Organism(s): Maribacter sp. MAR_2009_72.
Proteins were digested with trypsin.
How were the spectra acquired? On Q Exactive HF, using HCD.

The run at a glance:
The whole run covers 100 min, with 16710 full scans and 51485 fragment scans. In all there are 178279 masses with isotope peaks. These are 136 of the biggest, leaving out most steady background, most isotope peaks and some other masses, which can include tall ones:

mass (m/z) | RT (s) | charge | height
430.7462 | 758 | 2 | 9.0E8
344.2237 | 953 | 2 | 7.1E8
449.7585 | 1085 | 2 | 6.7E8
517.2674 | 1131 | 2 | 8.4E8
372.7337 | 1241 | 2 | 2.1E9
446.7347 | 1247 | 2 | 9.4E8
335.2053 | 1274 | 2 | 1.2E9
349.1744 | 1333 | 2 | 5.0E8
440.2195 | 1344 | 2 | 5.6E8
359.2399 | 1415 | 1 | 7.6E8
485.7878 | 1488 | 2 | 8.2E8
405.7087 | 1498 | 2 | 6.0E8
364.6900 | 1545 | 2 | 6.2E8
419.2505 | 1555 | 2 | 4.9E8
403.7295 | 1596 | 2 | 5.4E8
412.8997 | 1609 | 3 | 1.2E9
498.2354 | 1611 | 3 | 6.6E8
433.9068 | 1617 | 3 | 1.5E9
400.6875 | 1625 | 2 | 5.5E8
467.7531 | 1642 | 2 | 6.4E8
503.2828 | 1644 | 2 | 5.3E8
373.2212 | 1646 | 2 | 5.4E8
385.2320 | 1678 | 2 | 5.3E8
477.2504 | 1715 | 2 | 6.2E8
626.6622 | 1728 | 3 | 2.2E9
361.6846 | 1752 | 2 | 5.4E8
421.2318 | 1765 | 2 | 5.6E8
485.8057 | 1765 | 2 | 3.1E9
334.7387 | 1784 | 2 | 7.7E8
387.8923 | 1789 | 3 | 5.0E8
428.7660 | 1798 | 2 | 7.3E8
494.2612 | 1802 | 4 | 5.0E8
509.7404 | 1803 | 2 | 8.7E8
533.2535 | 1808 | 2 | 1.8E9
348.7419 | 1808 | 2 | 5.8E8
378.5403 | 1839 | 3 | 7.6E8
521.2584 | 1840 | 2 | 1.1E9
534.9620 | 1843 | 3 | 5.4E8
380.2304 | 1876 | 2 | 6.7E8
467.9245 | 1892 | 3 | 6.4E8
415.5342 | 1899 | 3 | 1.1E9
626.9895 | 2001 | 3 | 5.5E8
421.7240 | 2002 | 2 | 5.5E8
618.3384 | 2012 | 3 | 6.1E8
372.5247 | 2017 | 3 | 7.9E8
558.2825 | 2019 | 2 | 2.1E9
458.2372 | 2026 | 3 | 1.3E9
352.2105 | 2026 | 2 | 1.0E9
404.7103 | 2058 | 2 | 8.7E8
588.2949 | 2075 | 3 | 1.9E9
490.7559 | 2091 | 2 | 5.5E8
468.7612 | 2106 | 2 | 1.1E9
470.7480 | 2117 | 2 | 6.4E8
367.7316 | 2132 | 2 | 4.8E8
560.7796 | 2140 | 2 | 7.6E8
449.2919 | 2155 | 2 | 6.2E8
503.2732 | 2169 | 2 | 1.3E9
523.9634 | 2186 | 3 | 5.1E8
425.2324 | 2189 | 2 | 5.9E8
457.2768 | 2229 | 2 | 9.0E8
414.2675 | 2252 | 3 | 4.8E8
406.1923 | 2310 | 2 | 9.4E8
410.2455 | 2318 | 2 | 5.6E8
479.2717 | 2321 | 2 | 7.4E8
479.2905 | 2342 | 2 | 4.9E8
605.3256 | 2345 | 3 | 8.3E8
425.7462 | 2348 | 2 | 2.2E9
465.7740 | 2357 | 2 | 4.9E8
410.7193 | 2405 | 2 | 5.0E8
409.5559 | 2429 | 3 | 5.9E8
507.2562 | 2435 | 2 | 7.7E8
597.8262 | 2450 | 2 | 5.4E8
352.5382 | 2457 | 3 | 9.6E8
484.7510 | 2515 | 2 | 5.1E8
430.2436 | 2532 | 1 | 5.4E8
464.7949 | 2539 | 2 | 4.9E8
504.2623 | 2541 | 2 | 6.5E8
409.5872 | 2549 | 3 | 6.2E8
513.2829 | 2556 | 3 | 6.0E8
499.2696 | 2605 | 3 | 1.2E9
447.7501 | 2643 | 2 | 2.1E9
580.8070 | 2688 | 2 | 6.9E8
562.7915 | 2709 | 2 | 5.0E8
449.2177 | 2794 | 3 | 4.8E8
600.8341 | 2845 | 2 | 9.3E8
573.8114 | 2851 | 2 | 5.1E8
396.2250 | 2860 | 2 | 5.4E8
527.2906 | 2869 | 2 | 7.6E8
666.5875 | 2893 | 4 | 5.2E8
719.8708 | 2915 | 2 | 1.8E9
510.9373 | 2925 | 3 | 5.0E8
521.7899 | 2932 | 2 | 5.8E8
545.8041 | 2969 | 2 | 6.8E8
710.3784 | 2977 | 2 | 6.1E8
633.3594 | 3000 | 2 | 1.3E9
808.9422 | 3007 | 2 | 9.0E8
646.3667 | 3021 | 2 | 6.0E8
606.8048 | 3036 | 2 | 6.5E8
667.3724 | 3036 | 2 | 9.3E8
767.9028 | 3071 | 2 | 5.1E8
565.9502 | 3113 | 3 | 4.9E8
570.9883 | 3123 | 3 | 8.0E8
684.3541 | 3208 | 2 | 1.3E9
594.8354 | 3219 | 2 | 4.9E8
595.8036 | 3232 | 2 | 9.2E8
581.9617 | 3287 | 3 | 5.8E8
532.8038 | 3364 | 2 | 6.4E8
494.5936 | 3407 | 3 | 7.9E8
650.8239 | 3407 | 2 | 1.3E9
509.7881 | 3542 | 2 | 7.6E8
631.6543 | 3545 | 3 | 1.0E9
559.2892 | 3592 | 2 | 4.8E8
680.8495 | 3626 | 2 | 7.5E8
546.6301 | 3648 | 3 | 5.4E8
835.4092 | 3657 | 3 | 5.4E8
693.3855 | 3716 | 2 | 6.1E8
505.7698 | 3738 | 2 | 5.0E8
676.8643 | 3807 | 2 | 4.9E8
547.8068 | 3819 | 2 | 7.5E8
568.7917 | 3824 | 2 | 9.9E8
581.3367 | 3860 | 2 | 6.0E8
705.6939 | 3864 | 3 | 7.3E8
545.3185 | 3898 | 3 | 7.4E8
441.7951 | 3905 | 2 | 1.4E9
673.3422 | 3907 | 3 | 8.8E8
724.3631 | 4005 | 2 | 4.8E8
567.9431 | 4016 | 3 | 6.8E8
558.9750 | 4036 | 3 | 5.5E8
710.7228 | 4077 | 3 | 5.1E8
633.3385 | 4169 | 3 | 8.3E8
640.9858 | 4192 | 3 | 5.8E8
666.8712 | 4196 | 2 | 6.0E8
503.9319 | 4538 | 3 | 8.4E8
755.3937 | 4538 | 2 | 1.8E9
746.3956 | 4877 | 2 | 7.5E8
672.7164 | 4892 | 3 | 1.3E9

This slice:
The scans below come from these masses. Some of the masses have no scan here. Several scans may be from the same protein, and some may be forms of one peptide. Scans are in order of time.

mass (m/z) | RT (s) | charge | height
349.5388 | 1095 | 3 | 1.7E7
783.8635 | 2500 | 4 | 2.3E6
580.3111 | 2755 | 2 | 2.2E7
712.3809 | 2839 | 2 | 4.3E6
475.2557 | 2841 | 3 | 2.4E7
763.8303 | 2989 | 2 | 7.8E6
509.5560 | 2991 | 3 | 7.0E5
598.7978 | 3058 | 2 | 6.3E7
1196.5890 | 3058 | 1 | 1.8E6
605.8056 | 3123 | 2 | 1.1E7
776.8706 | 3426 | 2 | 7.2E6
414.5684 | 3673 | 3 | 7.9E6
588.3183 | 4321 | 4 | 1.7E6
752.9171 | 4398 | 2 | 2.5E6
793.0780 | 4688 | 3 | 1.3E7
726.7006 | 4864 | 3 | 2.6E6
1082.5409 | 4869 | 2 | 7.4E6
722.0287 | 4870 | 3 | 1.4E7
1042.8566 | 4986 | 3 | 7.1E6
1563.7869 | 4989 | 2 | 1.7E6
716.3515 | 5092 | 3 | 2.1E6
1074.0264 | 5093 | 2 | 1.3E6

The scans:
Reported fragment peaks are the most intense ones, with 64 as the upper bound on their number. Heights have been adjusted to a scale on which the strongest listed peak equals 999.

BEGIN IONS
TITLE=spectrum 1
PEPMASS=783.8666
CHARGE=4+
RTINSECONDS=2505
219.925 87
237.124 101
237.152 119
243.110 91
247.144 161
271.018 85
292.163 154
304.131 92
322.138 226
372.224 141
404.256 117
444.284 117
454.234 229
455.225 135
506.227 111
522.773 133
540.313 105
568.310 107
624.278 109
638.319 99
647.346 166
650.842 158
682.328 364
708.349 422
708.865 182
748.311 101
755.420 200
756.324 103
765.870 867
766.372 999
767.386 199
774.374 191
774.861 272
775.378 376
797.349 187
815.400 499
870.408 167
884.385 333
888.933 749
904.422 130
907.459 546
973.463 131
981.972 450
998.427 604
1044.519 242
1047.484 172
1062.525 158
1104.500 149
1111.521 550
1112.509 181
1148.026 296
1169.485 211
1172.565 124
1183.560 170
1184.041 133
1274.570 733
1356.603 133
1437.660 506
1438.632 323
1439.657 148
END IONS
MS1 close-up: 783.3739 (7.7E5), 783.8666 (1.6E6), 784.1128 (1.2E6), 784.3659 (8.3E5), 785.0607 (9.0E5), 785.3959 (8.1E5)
Annotated peaks: 404.26 [y3] | 647.35 [y5] | 907.46 [y7] | 454.23 [y7++] | 1044.52 [y8] | 522.77 [y8++] | 1172.57 [y9] | 650.84 [y10++] | 708.35 [y11++] | 765.87 [y12++] | 815.40 [y13++] | 888.93 [y14++] | 981.97 [y15++] | 1047.48 [y16++] | 1104.50 [y17++] | 1148.03 [y18++] | 1183.56 [y19++] | 322.14 [b3] | 1169.49 [b11] | 973.46 [y15-NH3++] | 304.13 [b3-H2O] | 506.23 [b5-H2O] | 748.31 [b7-H2O] | 243.11 [internal NQ] | 247.14 [internal FV] | 766.37 [y12++ isotope]
Assignment: TGYTTNQASNMWFVN[Deamidated]DKQHPYNETKR isolated at M+1 (fairly high, 90%)

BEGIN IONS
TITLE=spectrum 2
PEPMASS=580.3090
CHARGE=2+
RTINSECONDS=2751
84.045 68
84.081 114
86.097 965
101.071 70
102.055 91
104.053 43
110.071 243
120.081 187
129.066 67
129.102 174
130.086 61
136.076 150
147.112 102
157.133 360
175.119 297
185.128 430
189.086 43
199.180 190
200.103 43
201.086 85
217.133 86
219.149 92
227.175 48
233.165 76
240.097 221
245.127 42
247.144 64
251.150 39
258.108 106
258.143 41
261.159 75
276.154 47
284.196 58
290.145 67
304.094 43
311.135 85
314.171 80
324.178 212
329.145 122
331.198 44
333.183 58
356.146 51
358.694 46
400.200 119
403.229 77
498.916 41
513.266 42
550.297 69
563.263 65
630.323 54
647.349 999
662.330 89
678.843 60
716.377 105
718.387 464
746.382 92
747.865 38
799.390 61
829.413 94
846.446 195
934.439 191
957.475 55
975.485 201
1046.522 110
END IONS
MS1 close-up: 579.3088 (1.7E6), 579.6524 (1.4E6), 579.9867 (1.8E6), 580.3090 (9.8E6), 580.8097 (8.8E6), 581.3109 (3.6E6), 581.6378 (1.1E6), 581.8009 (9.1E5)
Annotated peaks: 175.12 [y1] | 290.15 [y2] | 403.23 [y3] | 550.30 [y4] | 647.35 [y5] | 324.18 [y5++] | 718.39 [y6] | 846.45 [y7] | 975.49 [y8] | 1046.52 [y9] | 185.13 [b2] | 314.17 [b3] | 513.27 [b5] | 630.32 [y5-NH3] | 829.41 [y7-NH3] | 957.48 [y8-H2O] | 157.13 [a2] | 200.10 [internal QA] | 201.09 [internal AE] | 217.13 [internal PF-CO] | 233.17 [internal FL-CO] | 240.10 [internal EQ-H2O] | 245.13 [internal PF] | 258.11 [internal EQ] | 261.16 [internal FL] | 311.14 [internal AEQ-H2O] | 329.15 [internal AEQ] | 84.05 [immonium E-H2O] | 86.10 [immonium L/I] | 101.07 [immonium Q] | 102.06 [immonium E] | 120.08 [immonium F]
Assignment: LAEQAPFLDR (high, 99%)

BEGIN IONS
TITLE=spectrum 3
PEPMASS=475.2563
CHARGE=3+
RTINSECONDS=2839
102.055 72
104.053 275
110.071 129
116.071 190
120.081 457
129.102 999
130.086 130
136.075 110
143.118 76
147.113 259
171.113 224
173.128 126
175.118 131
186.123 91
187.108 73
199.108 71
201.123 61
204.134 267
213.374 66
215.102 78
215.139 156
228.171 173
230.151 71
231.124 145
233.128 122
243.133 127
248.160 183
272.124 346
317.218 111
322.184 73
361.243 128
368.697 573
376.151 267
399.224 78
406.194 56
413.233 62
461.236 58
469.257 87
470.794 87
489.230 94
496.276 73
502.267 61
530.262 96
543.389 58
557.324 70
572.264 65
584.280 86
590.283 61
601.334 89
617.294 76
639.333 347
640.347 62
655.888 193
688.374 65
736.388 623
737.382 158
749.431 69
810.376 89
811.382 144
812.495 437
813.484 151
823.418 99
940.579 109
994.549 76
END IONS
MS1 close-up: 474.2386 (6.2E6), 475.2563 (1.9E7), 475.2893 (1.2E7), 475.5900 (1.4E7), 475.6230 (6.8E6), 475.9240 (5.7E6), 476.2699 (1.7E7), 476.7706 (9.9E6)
Annotated peaks: 147.11 [y1] | 248.16 [y2] | 361.24 [y3] | 639.33 [y5] | 736.39 [y6] | 368.70 [y6++] | 823.42 [y7] | 228.17 [b2] | 601.33 [b5] | 688.37 [b6] | 129.10 [y1-H2O] | 130.09 [y1-NH3] | 230.15 [y2-H2O] | 116.07 [y2-NH3++] | 590.28 [y10-NH3++] | 376.15 [internal PYD] | 489.23 [internal PYDL] | 502.27 [internal KLEM] | 102.06 [immonium E] | 104.05 [immonium M] | 136.08 [immonium Y]
Assignment: VKLEMSPYDLTK (high, 99%)
Source protein: Translation initiation factor IF-1 (infA, A0A1H4NBM7, Maribacter dokdonensis)

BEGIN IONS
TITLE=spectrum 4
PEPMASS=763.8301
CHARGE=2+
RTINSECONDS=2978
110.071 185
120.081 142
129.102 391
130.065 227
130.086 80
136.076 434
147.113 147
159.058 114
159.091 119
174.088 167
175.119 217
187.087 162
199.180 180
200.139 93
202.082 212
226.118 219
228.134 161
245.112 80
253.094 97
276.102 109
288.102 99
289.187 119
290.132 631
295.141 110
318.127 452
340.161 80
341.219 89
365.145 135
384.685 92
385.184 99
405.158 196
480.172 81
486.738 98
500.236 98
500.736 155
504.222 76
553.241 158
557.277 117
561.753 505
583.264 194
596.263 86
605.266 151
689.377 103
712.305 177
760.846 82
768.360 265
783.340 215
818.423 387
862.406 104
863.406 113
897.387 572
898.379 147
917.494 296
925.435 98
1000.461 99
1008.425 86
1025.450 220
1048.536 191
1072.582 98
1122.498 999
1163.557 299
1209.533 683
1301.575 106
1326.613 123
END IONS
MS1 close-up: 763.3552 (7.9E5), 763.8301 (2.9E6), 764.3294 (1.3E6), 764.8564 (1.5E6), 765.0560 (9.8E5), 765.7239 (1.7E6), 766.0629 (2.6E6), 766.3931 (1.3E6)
Annotated peaks: 175.12 [y1] | 583.26 [y4] | 712.31 [y5] | 783.34 [y6] | 897.39 [y7] | 1025.45 [y8] | 1122.50 [y9] | 561.75 [y9++] | 1209.53 [y10] | 605.27 [y10++] | 318.13 [b2] | 405.16 [b3] | 1008.43 [y8-NH3] | 504.22 [y8-H2O++] | 553.24 [y9-NH3++] | 596.26 [y10-H2O++] | 290.13 [a2] | 226.12 [internal PQ] | 340.16 [internal PQN] | 136.08 [immonium Y] | 159.09 [immonium W]
Assignment: MWSPQNAENYMR (high, 99%)
Likely interfering peptide: NSYDMVEDATIAAK/2 at m/z 764.36, with 147.11 [y1] | 202.08 [b2] | 289.19 [y3] | 365.15 [b3] | 480.17 [b4] | 818.42 [y8] | 917.49 [y9] | 1048.54 [y10] | 1163.56 [y11]

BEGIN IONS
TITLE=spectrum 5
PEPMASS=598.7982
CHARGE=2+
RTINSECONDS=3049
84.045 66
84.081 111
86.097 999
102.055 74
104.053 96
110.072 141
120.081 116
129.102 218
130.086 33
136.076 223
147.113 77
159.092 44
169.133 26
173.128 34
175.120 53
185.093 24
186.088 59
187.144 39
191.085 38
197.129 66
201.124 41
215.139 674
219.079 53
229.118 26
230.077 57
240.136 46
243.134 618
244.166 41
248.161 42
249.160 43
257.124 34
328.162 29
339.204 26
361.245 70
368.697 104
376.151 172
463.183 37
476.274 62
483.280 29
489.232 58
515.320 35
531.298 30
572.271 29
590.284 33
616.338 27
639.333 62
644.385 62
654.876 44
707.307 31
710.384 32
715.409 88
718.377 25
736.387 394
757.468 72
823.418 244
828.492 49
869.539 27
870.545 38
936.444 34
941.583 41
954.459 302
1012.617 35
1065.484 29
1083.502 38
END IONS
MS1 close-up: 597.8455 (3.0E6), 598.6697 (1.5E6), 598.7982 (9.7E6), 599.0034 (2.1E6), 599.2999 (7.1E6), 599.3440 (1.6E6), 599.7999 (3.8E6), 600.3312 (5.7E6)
Against scan 3, this peptide measures about 227.17 Da lighter. Shared peaks include that scan's y1, y2, y3, y5, y6, y6++ and y7.
Annotated peaks: 147.11 [y1] | 248.16 [y2] | 361.25 [y3] | 476.27 [y4] | 639.33 [y5] | 736.39 [y6] | 368.70 [y6++] | 823.42 [y7] | 954.46 [y8] | 1083.50 [y9] | 243.13 [b2] | 129.10 [y1-H2O] | 130.09 [y1-NH3] | 718.38 [y6-H2O] | 936.44 [y8-H2O] | 1065.48 [y9-H2O] | 215.14 [a2] | 590.28 [precursor-NH3++] | 185.09 [internal SP] | 191.09 [internal MS-CO] | 201.12 [internal DL-CO] | 219.08 [internal MS] | 229.12 [internal DL] | 376.15 [internal PYD] | 463.18 [internal SPYD] | 489.23 [internal PYDL] | 84.05 [immonium E-H2O] | 84.08 [immonium K-NH3] | 86.10 [immonium L/I] | 102.06 [immonium E] | 104.05 [immonium M] | 136.08 [immonium Y]
Assignment: LEMSPYDLTK (high, 99%)
Source protein: Translation initiation factor IF-1 (infA, A0A1H4NBM7, Maribacter dokdonensis)

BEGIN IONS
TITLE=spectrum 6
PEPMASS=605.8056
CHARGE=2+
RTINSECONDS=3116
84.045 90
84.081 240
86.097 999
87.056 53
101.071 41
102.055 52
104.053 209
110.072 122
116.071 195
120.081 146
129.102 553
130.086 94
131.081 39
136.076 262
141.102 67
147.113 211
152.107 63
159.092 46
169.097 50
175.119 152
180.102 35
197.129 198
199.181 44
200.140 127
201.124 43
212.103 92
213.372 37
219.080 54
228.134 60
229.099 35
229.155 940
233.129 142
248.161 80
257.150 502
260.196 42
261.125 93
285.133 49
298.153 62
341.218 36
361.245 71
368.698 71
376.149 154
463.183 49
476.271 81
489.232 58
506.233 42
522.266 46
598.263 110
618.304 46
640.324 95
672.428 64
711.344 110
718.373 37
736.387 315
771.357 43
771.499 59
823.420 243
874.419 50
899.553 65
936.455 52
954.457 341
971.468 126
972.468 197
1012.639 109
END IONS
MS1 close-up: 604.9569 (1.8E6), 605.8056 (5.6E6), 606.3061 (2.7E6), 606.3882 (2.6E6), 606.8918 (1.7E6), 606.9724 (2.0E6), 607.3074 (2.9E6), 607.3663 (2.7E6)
Relative to scan 5, the neutral mass is about 14.01 Da heavier. Shared peaks include scan 5's y1, y2, y3, y4, y6, y6++, y7 and y8. Shifted by that mass: that scan's b2 to 257.15.
Annotated peaks: 147.11 [y1] | 248.16 [y2] | 361.25 [y3] | 476.27 [y4] | 736.39 [y6] | 368.70 [y6++] | 823.42 [y7] | 954.46 [y8] | 257.15 [b2] | 129.10 [y1-H2O] | 130.09 [y1-NH3] | 718.37 [y6-H2O] | 936.46 [y8-H2O] | 229.16 [a2] | 219.08 [internal MS] | 233.13 [internal PY-CO] | 261.13 [internal PY] | 376.15 [internal PYD] | 463.18 [internal SPYD] | 489.23 [internal PYDL] | 84.08 [immonium K-NH3] | 86.10 [immonium L/I] | 104.05 [immonium M] | 136.08 [immonium Y]
Assignment: LE[Methyl]MSPYDLTK (fairly high, 90%)
Source protein: Translation initiation factor IF-1 (infA, A0A1H4NBM7, Maribacter dokdonensis)

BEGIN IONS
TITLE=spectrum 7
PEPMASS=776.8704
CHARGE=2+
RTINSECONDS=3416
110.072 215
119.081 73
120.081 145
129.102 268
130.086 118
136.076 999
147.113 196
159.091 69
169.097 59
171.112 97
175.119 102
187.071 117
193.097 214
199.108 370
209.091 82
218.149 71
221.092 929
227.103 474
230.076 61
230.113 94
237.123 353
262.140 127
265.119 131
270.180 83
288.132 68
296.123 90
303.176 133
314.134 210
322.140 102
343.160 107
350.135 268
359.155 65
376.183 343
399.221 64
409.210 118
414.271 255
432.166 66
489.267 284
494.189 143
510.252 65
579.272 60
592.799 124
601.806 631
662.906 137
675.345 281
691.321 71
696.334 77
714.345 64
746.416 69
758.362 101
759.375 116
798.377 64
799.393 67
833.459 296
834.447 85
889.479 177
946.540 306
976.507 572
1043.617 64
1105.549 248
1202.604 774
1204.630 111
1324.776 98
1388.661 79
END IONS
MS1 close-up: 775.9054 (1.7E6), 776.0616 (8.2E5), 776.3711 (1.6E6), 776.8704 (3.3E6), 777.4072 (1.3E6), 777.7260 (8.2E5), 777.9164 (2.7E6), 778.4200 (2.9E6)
Annotated peaks: 147.11 [y1] | 262.14 [y2] | 376.18 [y3] | 489.27 [y4] | 675.35 [y5] | 889.48 [y7] | 976.51 [y8] | 1105.55 [y9] | 1202.60 [y10] | 601.81 [y10++] | 1388.66 [y12] | 221.09 [b2] | 350.14 [b3] | 129.10 [y1-H2O] | 130.09 [y1-NH3] | 359.16 [y3-NH3] | 592.80 [y10-H2O++] | 193.10 [a2] | 322.14 [a3] | 187.07 [internal GE] | 199.11 [internal EP-CO] | 209.09 [internal EP-H2O] | 227.10 [internal EP] | 230.08 [internal ND] | 288.13 [internal TW] | 296.12 [internal PES-H2O] | 314.13 [internal PES] | 343.16 [internal LND] | 714.35 [internal PESITW] | 136.08 [immonium Y] | 159.09 [immonium W]
Assignment: YGEPESITWLNDK isolated at M+1 (high, 99%)

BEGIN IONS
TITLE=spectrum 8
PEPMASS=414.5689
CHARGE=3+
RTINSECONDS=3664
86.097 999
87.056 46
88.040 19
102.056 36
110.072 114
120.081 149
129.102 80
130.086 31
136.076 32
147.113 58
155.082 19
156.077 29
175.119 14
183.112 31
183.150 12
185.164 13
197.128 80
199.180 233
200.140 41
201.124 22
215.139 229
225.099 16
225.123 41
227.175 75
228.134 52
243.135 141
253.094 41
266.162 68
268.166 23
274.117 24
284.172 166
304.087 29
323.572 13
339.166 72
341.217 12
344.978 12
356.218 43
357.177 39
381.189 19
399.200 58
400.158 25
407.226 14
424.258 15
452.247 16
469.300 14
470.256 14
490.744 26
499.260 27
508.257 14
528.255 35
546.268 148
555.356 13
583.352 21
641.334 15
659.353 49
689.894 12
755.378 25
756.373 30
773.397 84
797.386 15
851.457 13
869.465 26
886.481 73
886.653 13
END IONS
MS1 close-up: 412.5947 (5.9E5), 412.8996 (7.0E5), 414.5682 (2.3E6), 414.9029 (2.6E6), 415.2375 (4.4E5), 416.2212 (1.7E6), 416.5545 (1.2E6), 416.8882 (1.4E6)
Annotated peaks: 147.11 [y1] | 284.17 [y2] | 399.20 [y3] | 546.27 [y4] | 659.35 [y5] | 773.40 [y6] | 886.48 [y7] | 227.18 [b2] | 356.22 [b3] | 469.30 [b4] | 583.35 [b5] | 129.10 [y1-H2O] | 130.09 [y1-NH3] | 266.16 [y2-H2O] | 381.19 [y3-H2O] | 528.26 [y4-H2O] | 641.33 [y5-H2O] | 755.38 [y6-H2O] | 756.37 [y6-NH3] | 499.26 [y8-H2O++] | 199.18 [a2] | 200.14 [internal LN-CO] | 215.14 [internal LE-CO] | 225.10 [internal DH-CO] | 225.12 [internal LE-H2O] | 228.13 [internal LN] | 243.14 [internal LE] | 253.09 [internal DH] | 339.17 [internal ELN-H2O] | 341.22 [internal LNI] | 357.18 [internal ELN] | 86.10 [immonium L/I] | 87.06 [immonium N] | 88.04 [immonium D] | 102.06 [immonium E] | 110.07 [immonium H] | 120.08 [immonium F]
Assignment: LLELNIFDHK (high, 99%)

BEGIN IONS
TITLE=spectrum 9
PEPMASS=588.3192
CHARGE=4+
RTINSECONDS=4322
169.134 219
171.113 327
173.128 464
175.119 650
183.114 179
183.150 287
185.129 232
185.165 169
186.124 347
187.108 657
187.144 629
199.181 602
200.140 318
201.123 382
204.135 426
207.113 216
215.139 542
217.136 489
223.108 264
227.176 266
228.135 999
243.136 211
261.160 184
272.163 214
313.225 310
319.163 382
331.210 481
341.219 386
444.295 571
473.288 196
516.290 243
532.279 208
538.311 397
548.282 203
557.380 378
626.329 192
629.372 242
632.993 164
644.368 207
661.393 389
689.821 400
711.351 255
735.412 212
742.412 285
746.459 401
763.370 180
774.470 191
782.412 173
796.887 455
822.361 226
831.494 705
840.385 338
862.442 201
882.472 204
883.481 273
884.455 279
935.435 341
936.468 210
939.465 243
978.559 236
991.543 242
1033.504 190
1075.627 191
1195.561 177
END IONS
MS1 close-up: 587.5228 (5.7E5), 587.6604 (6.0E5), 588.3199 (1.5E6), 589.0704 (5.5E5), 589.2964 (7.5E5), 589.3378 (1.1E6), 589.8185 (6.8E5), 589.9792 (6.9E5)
Annotated peaks: 204.14 [y2] | 319.16 [y3] | 661.39 [y6] | 774.47 [y7] | 831.49 [y8] | 978.56 [y9] | 1075.63 [y10] | 538.31 [y10++] | 632.99 [y17+++] | 228.14 [b3] | 341.22 [b4] | 186.12 [y2-H2O] | 187.11 [y2-NH3] | 272.16 [y5-NH3++] | 644.37 [y6-NH3] | 200.14 [a3] | 313.23 [a4]
Assignment: GGLILMGKDFENPFGITLKN[Deamidated]GK (fairly high, 90%)

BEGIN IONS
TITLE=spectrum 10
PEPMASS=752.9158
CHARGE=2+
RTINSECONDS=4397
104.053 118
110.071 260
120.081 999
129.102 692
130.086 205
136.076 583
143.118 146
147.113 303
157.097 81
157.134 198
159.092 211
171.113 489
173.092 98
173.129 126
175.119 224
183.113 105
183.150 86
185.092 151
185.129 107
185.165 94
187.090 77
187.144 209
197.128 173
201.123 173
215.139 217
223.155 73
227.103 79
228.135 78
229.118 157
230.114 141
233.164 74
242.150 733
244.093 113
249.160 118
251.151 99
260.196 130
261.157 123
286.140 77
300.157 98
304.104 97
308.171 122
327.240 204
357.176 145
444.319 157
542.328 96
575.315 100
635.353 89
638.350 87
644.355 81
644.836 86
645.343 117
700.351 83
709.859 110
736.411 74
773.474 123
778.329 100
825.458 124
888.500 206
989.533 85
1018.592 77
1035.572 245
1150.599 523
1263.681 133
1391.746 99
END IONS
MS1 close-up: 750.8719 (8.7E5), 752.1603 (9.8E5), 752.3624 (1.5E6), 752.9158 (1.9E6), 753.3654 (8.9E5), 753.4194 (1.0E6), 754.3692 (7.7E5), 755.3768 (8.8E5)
Annotated peaks: 147.11 [y1] | 260.20 [y2] | 444.32 [y4] | 773.47 [y7] | 888.50 [y8] | 1035.57 [y9] | 1150.60 [y10] | 1263.68 [y11] | 1391.75 [y13] | 171.11 [b2] | 242.15 [b3] | 129.10 [y1-H2O] | 130.09 [y1-NH3] | 143.12 [a2] | 300.16 [internal AID] | 357.18 [internal GAID] | 120.08 [immonium F]
Assignment: IGAIDFDTEVALLK (high, 99%)

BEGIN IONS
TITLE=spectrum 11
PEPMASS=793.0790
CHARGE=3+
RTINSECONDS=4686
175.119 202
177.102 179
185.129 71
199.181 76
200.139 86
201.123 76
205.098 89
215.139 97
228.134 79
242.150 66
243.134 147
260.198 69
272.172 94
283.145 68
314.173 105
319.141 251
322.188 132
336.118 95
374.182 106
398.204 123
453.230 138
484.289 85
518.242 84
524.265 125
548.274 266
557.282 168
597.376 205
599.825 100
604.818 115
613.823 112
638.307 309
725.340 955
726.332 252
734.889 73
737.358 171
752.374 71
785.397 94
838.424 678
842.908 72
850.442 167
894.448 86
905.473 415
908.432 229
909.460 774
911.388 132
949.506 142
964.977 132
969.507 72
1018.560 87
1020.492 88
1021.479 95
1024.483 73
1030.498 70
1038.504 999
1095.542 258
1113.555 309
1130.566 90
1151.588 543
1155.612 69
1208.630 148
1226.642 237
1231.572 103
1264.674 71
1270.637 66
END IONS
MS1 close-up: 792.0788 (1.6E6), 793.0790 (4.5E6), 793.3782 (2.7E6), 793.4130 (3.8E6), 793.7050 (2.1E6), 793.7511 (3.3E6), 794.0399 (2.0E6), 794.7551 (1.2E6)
Annotated peaks: 175.12 [y1] | 322.19 [y2] | 453.23 [y3] | 524.27 [y4] | 638.31 [y5] | 725.34 [y6] | 838.42 [y7] | 909.46 [y8] | 1038.50 [y9] | 1151.59 [y10] | 1264.67 [y11] | 484.29 [b5] | 597.38 [b6] | 969.51 [b9] | 1113.56 [b11] | 557.28 [b11++] | 1226.64 [b12] | 613.82 [b12++] | 734.89 [b14++] | 1020.49 [y9-H2O] | 1021.48 [y9-NH3] | 1095.54 [b11-H2O] | 548.27 [b11-H2O++] | 1208.63 [b12-H2O] | 604.82 [b12-H2O++] | 185.13 [internal AI] | 201.12 [internal SI] | 215.14 [internal IE-CO] | 243.13 [internal IE] | 314.17 [internal AIE]
Assignment: AK[Methyl]QAAIEQDGSIIEALSNAMFR (low, 45%) / AKQAAIE[Methyl]QDGSIIEALSNAMFR (very low, 20%)
Source protein: Translation initiation factor IF-1 (infA, A0A1H4NBM7, Maribacter dokdonensis), if the peptide is right

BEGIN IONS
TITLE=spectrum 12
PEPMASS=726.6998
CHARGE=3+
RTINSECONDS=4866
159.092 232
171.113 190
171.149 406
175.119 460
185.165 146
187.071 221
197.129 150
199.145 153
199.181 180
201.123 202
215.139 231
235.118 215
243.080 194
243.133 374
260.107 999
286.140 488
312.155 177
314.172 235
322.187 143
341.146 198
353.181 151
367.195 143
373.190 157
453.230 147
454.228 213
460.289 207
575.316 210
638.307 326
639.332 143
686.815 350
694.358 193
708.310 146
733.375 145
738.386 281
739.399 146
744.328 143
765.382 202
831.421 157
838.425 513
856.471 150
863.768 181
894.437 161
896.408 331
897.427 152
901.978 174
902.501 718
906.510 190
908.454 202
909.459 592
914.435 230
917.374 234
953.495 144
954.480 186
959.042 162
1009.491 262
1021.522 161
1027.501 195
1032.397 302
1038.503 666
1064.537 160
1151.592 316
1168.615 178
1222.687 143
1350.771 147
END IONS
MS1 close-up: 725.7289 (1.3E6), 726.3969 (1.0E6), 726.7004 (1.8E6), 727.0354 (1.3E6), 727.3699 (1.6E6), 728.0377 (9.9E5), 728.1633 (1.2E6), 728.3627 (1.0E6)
Annotated peaks: 175.12 [y1] | 322.19 [y2] | 453.23 [y3] | 638.31 [y5] | 838.43 [y7] | 909.46 [y8] | 1038.50 [y9] | 1151.59 [y10] | 954.48 [y17++] | 1027.50 [b10] | 708.31 [y6-NH3] | 367.20 [b4-NH3] | 896.41 [b9-H2O] | 1009.49 [b10-H2O] | 314.17 [internal IEA]
Assignment: QAAIE[Methyl]QDGSIIEALSNAMFR (medium, 70%) / QAAIEQD[Methyl]GSIIEALSNAMFR (very low, 15%)
Source protein: Translation initiation factor IF-1 (infA, A0A1H4NBM7, Maribacter dokdonensis)

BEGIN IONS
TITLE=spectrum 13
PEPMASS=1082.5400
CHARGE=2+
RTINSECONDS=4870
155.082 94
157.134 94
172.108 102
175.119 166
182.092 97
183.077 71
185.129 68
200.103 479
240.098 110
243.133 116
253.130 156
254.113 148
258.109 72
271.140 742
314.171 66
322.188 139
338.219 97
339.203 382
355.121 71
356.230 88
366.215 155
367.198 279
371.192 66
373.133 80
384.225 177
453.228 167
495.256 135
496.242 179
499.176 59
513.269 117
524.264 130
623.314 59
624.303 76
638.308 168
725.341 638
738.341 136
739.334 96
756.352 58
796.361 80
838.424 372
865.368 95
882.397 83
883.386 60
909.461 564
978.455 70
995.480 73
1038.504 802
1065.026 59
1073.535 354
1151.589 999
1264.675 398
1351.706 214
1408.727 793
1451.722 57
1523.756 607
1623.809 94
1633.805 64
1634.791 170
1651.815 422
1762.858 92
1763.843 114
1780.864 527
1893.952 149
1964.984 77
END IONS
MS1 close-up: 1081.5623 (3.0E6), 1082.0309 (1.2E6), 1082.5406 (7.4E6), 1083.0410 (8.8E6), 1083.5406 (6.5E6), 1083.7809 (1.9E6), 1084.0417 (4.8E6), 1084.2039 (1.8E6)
Annotated peaks: 175.12 [y1] | 322.19 [y2] | 453.23 [y3] | 524.26 [y4] | 638.31 [y5] | 725.34 [y6] | 838.42 [y7] | 909.46 [y8] | 1038.50 [y9] | 1151.59 [y10] | 1264.68 [y11] | 1351.71 [y12] | 1408.73 [y13] | 1523.76 [y14] | 1651.82 [y15] | 1780.86 [y16] | 1893.95 [y17] | 1964.98 [y18] | 200.10 [b2] | 271.14 [b3] | 384.23 [b4] | 513.27 [b5] | 756.35 [b7] | 1633.81 [y15-H2O] | 1634.79 [y15-NH3] | 1762.86 [y16-H2O] | 1763.84 [y16-NH3] | 182.09 [b2-H2O] | 183.08 [b2-NH3] | 253.13 [b3-H2O] | 254.11 [b3-NH3] | 366.22 [b4-H2O] | 367.20 [b4-NH3] | 495.26 [b5-H2O] | 496.24 [b5-NH3] | 623.31 [b6-H2O] | 624.30 [b6-NH3] | 738.34 [b7-H2O] | 739.33 [b7-NH3] | 882.40 [b9-H2O] | 883.39 [b9-NH3] | 995.48 [b10-H2O] | 172.11 [a2] | 356.23 [a4] | 1073.54 [precursor-H2O++] | 157.13 [internal AI-CO] | 185.13 [internal AI] | 240.10 [internal EQ-H2O] | 243.13 [internal IE] | 258.11 [internal EQ] | 314.17 [internal AIE] | 371.19 [internal IEQ] | 373.13 [internal EQD]
Assignment: QAAIEQDGSIIEALSNAMFR (high, 99%)
Source protein: Translation initiation factor IF-1 (infA, A0A1H4NBM7, Maribacter dokdonensis)

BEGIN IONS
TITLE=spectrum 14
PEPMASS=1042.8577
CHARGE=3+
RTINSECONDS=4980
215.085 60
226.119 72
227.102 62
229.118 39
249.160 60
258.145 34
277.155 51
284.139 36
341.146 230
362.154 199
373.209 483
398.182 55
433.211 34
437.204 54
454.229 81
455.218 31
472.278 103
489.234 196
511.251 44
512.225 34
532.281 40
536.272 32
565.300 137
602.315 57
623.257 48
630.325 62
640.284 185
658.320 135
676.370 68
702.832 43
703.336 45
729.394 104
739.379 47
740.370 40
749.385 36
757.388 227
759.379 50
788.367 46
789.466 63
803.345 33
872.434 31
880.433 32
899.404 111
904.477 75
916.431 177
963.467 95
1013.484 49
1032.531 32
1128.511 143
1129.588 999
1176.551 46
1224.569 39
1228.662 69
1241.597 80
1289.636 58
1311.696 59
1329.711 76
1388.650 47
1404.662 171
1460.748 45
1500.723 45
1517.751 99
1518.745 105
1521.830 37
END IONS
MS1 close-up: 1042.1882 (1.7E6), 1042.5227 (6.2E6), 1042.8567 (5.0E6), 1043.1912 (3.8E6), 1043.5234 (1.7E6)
Annotated peaks: 373.21 [y3] | 472.28 [y4] | 676.37 [y6] | 904.48 [y8] | 1032.53 [y9] | 1129.59 [y10] | 565.30 [y10++] | 1228.66 [y11] | 1329.71 [y12] | 1460.75 [y13] | 277.16 [b2] | 788.37 [b6] | 916.43 [b7] | 1013.48 [b8] | 1176.55 [b9] | 1289.64 [b10] | 1404.66 [b11] | 1517.75 [b12] | 258.15 [y2-H2O] | 602.32 [y5-NH3] | 1311.70 [y12-H2O] | 899.40 [b7-NH3] | 1500.72 [b12-NH3] | 249.16 [a2] | 226.12 [internal QP] | 227.10 [internal PE] | 229.12 [internal LD] | 284.14 [internal PW] | 341.15 [internal PQD] | 398.18 [internal PWN] | 433.21 [internal DLGF] | 454.23 [internal PQDL] | 489.23 [internal PYLD] | 511.25 [internal PQDLG] | 512.23 [internal PWNN] | 640.28 [internal PWNNQ] | 658.32 [internal PQDLGF] | 749.39 [internal PYLDLF] | 1518.75 [b12 isotope]
Assignment: IYPWNNQPYLDLFMTVPQDLGFVPEK isolated at M+2 (high, 99%)

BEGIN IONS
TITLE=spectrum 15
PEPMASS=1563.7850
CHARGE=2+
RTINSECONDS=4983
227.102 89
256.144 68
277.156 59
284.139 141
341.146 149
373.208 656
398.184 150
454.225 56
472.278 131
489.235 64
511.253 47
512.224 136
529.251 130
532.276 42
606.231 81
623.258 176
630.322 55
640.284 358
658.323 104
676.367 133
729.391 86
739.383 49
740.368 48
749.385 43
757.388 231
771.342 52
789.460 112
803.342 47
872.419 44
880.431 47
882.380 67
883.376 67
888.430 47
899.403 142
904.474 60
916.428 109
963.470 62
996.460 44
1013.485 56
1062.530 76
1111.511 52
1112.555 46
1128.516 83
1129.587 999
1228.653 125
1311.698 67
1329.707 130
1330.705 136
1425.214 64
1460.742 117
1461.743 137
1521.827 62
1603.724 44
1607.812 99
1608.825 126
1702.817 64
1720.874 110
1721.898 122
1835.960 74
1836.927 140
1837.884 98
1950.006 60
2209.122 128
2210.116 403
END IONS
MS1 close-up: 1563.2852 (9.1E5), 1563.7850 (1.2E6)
Annotated peaks: 373.21 [y3] | 472.28 [y4] | 676.37 [y6] | 789.46 [y7] | 904.47 [y8] | 1129.59 [y10] | 1228.65 [y11] | 1329.71 [y12] | 1460.74 [y13] | 1607.81 [y14] | 1720.87 [y15] | 2209.12 [y19] | 277.16 [b2] | 916.43 [b7] | 1013.49 [b8] | 1112.56 [y10-NH3] | 1311.70 [y12-H2O] | 771.34 [b6-NH3] | 899.40 [b7-NH3] | 996.46 [b8-NH3] | 888.43 [a7] | 227.10 [internal PE] | 256.14 [internal PW-CO] | 284.14 [internal PW] | 341.15 [internal PQD] | 398.18 [internal PWN] | 489.24 [internal PYLD] | 511.25 [internal PQDLG] | 512.22 [internal PWNN] | 640.28 [internal PWNNQ] | 658.32 [internal PQDLGF] | 749.39 [internal PYLDLF] | 1330.71 [y12 isotope] | 1461.74 [y13 isotope] | 1608.83 [y14 isotope] | 2210.12 [y19 isotope]
Assignment: IYPWNNQPYLDLFMTVPQDLGFVPEK isolated at M+2 (high, 99%)

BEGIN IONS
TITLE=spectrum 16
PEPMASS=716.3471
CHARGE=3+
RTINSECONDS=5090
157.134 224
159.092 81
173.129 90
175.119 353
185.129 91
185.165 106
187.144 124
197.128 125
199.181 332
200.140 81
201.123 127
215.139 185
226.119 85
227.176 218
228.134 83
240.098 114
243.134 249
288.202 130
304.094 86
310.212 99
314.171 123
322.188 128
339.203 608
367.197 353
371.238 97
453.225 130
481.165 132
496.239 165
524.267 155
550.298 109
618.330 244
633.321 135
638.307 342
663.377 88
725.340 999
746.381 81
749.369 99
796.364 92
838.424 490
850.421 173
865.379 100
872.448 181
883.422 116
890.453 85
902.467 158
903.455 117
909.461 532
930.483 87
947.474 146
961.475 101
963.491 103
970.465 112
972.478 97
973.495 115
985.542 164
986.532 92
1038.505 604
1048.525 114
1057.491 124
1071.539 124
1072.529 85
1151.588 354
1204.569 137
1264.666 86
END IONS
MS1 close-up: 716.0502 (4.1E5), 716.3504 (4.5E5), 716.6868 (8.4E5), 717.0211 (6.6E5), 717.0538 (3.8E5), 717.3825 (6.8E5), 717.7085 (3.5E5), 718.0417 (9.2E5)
Against scan 13, this peptide measures about 17.05 Da lighter. The peaks in common include that scan's y4, y5, y6, y7, y8, y9, y10 and y11.
Annotated peaks: 175.12 [y1] | 322.19 [y2] | 453.23 [y3] | 524.27 [y4] | 638.31 [y5] | 725.34 [y6] | 838.42 [y7] | 909.46 [y8] | 1038.51 [y9] | 1151.59 [y10] | 1264.67 [y11] | 947.47 [y17++] | 367.20 [b4] | 496.24 [b5] | 226.12 [a3] | 339.20 [a4] | 157.13 [internal AI-CO] | 173.13 [internal SI-CO] | 185.13 [internal AI] | 199.18 [internal II-CO] | 201.12 [internal SI] | 215.14 [internal IE-CO] | 227.18 [internal II] | 243.13 [internal IE] | 314.17 [internal AIE]
Assignment: [Gln->pyro-Glu]-QAAIEQDGSIIEALSNAMFR (fairly high, 90%)
Source protein: Translation initiation factor IF-1 (infA, A0A1H4NBM7, Maribacter dokdonensis)

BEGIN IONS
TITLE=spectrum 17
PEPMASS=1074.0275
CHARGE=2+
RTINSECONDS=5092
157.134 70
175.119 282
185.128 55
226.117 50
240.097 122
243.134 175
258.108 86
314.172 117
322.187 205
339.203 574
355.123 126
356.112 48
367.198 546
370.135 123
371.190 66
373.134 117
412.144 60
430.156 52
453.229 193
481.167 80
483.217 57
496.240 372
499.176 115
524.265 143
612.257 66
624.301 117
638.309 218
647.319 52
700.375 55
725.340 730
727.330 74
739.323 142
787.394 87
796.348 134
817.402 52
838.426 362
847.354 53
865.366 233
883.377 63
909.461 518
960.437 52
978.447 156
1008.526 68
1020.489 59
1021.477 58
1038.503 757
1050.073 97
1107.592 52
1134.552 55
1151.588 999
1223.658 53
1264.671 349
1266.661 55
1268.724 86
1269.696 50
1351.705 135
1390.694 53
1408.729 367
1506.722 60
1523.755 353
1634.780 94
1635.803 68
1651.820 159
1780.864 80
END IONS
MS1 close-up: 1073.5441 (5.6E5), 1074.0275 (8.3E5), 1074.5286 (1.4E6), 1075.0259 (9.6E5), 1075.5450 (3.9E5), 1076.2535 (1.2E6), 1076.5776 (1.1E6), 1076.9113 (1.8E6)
Same neutral mass as scan 16, in a different charge state and at about the same time. Shared peaks include scan 16's y4, y5, y6, y7, y8, y9, y10 and y11.
Annotated peaks: 175.12 [y1] | 322.19 [y2] | 453.23 [y3] | 524.27 [y4] | 638.31 [y5] | 725.34 [y6] | 838.43 [y7] | 909.46 [y8] | 1038.50 [y9] | 1151.59 [y10] | 1264.67 [y11] | 1351.71 [y12] | 1408.73 [y13] | 1523.76 [y14] | 1651.82 [y15] | 1780.86 [y16] | 367.20 [b4] | 496.24 [b5] | 624.30 [b6] | 739.32 [b7] | 796.35 [b8] | 883.38 [b9] | 1020.49 [y9-H2O] | 1021.48 [y9-NH3] | 1134.55 [y10-NH3] | 1506.72 [y14-NH3] | 1634.78 [y15-NH3] | 817.40 [y15-H2O++] | 865.37 [b9-H2O] | 978.45 [b10-H2O] | 226.12 [a3] | 339.20 [a4] | 157.13 [internal AI-CO] | 185.13 [internal AI] | 240.10 [internal EQ-H2O] | 243.13 [internal IE] | 258.11 [internal EQ] | 314.17 [internal AIE] | 355.12 [internal EQD-H2O] | 371.19 [internal IEQ] | 373.13 [internal EQD] | 430.16 [internal EQDG]
Assignment: [Gln->pyro-Glu]-QAAIEQDGSIIEALSNAMFR (high, 99%)
Source protein: Translation initiation factor IF-1 (infA, A0A1H4NBM7, Maribacter dokdonensis)

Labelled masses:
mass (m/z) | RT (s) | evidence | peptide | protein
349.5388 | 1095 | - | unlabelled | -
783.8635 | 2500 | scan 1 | TGYTTNQASNMWFVN[Deamidated]DKQHPYNETKR isolated at M+1 | -
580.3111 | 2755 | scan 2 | LAEQAPFLDR | -
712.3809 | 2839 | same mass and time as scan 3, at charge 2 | VKLEMSPYDLTK | infA
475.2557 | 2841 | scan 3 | VKLEMSPYDLTK | infA
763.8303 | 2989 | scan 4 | MWSPQNAENYMR | -
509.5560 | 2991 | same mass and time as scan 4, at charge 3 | MWSPQNAENYMR | -
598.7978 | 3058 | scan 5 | LEMSPYDLTK | infA
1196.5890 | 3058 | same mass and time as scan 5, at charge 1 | LEMSPYDLTK | infA
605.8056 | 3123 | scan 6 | LE[Methyl]MSPYDLTK | infA
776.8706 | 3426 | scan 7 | YGEPESITWLNDK isolated at M+1 | -
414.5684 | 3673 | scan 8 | LLELNIFDHK | -
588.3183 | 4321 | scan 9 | GGLILMGKDFENPFGITLKN[Deamidated]GK | -
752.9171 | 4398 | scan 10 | IGAIDFDTEVALLK | -
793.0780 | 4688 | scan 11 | AK[Methyl]QAAIEQDGSIIEALSNAMFR (only a guess) | infA, if the peptide is right
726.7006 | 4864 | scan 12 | QAAIE[Methyl]QDGSIIEALSNAMFR (site uncertain) | infA
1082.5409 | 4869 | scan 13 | QAAIEQDGSIIEALSNAMFR | infA
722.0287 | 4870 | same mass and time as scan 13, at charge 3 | QAAIEQDGSIIEALSNAMFR | infA
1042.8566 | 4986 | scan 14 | IYPWNNQPYLDLFMTVPQDLGFVPEK isolated at M+2 | -
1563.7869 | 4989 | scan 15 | IYPWNNQPYLDLFMTVPQDLGFVPEK isolated at M+2 | -
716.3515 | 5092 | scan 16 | [Gln->pyro-Glu]-QAAIEQDGSIIEALSNAMFR | infA
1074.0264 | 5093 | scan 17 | [Gln->pyro-Glu]-QAAIEQDGSIIEALSNAMFR | infA

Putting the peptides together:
- Scans 3, 5, 6, 12, 13, 16 and 17: 3 peptides of Translation initiation factor IF-1 (infA, A0A1H4NBM7, Maribacter dokdonensis). These scans cover residues 4-23 and 53-64 of its 71 residues. Scan 11 may belong here too.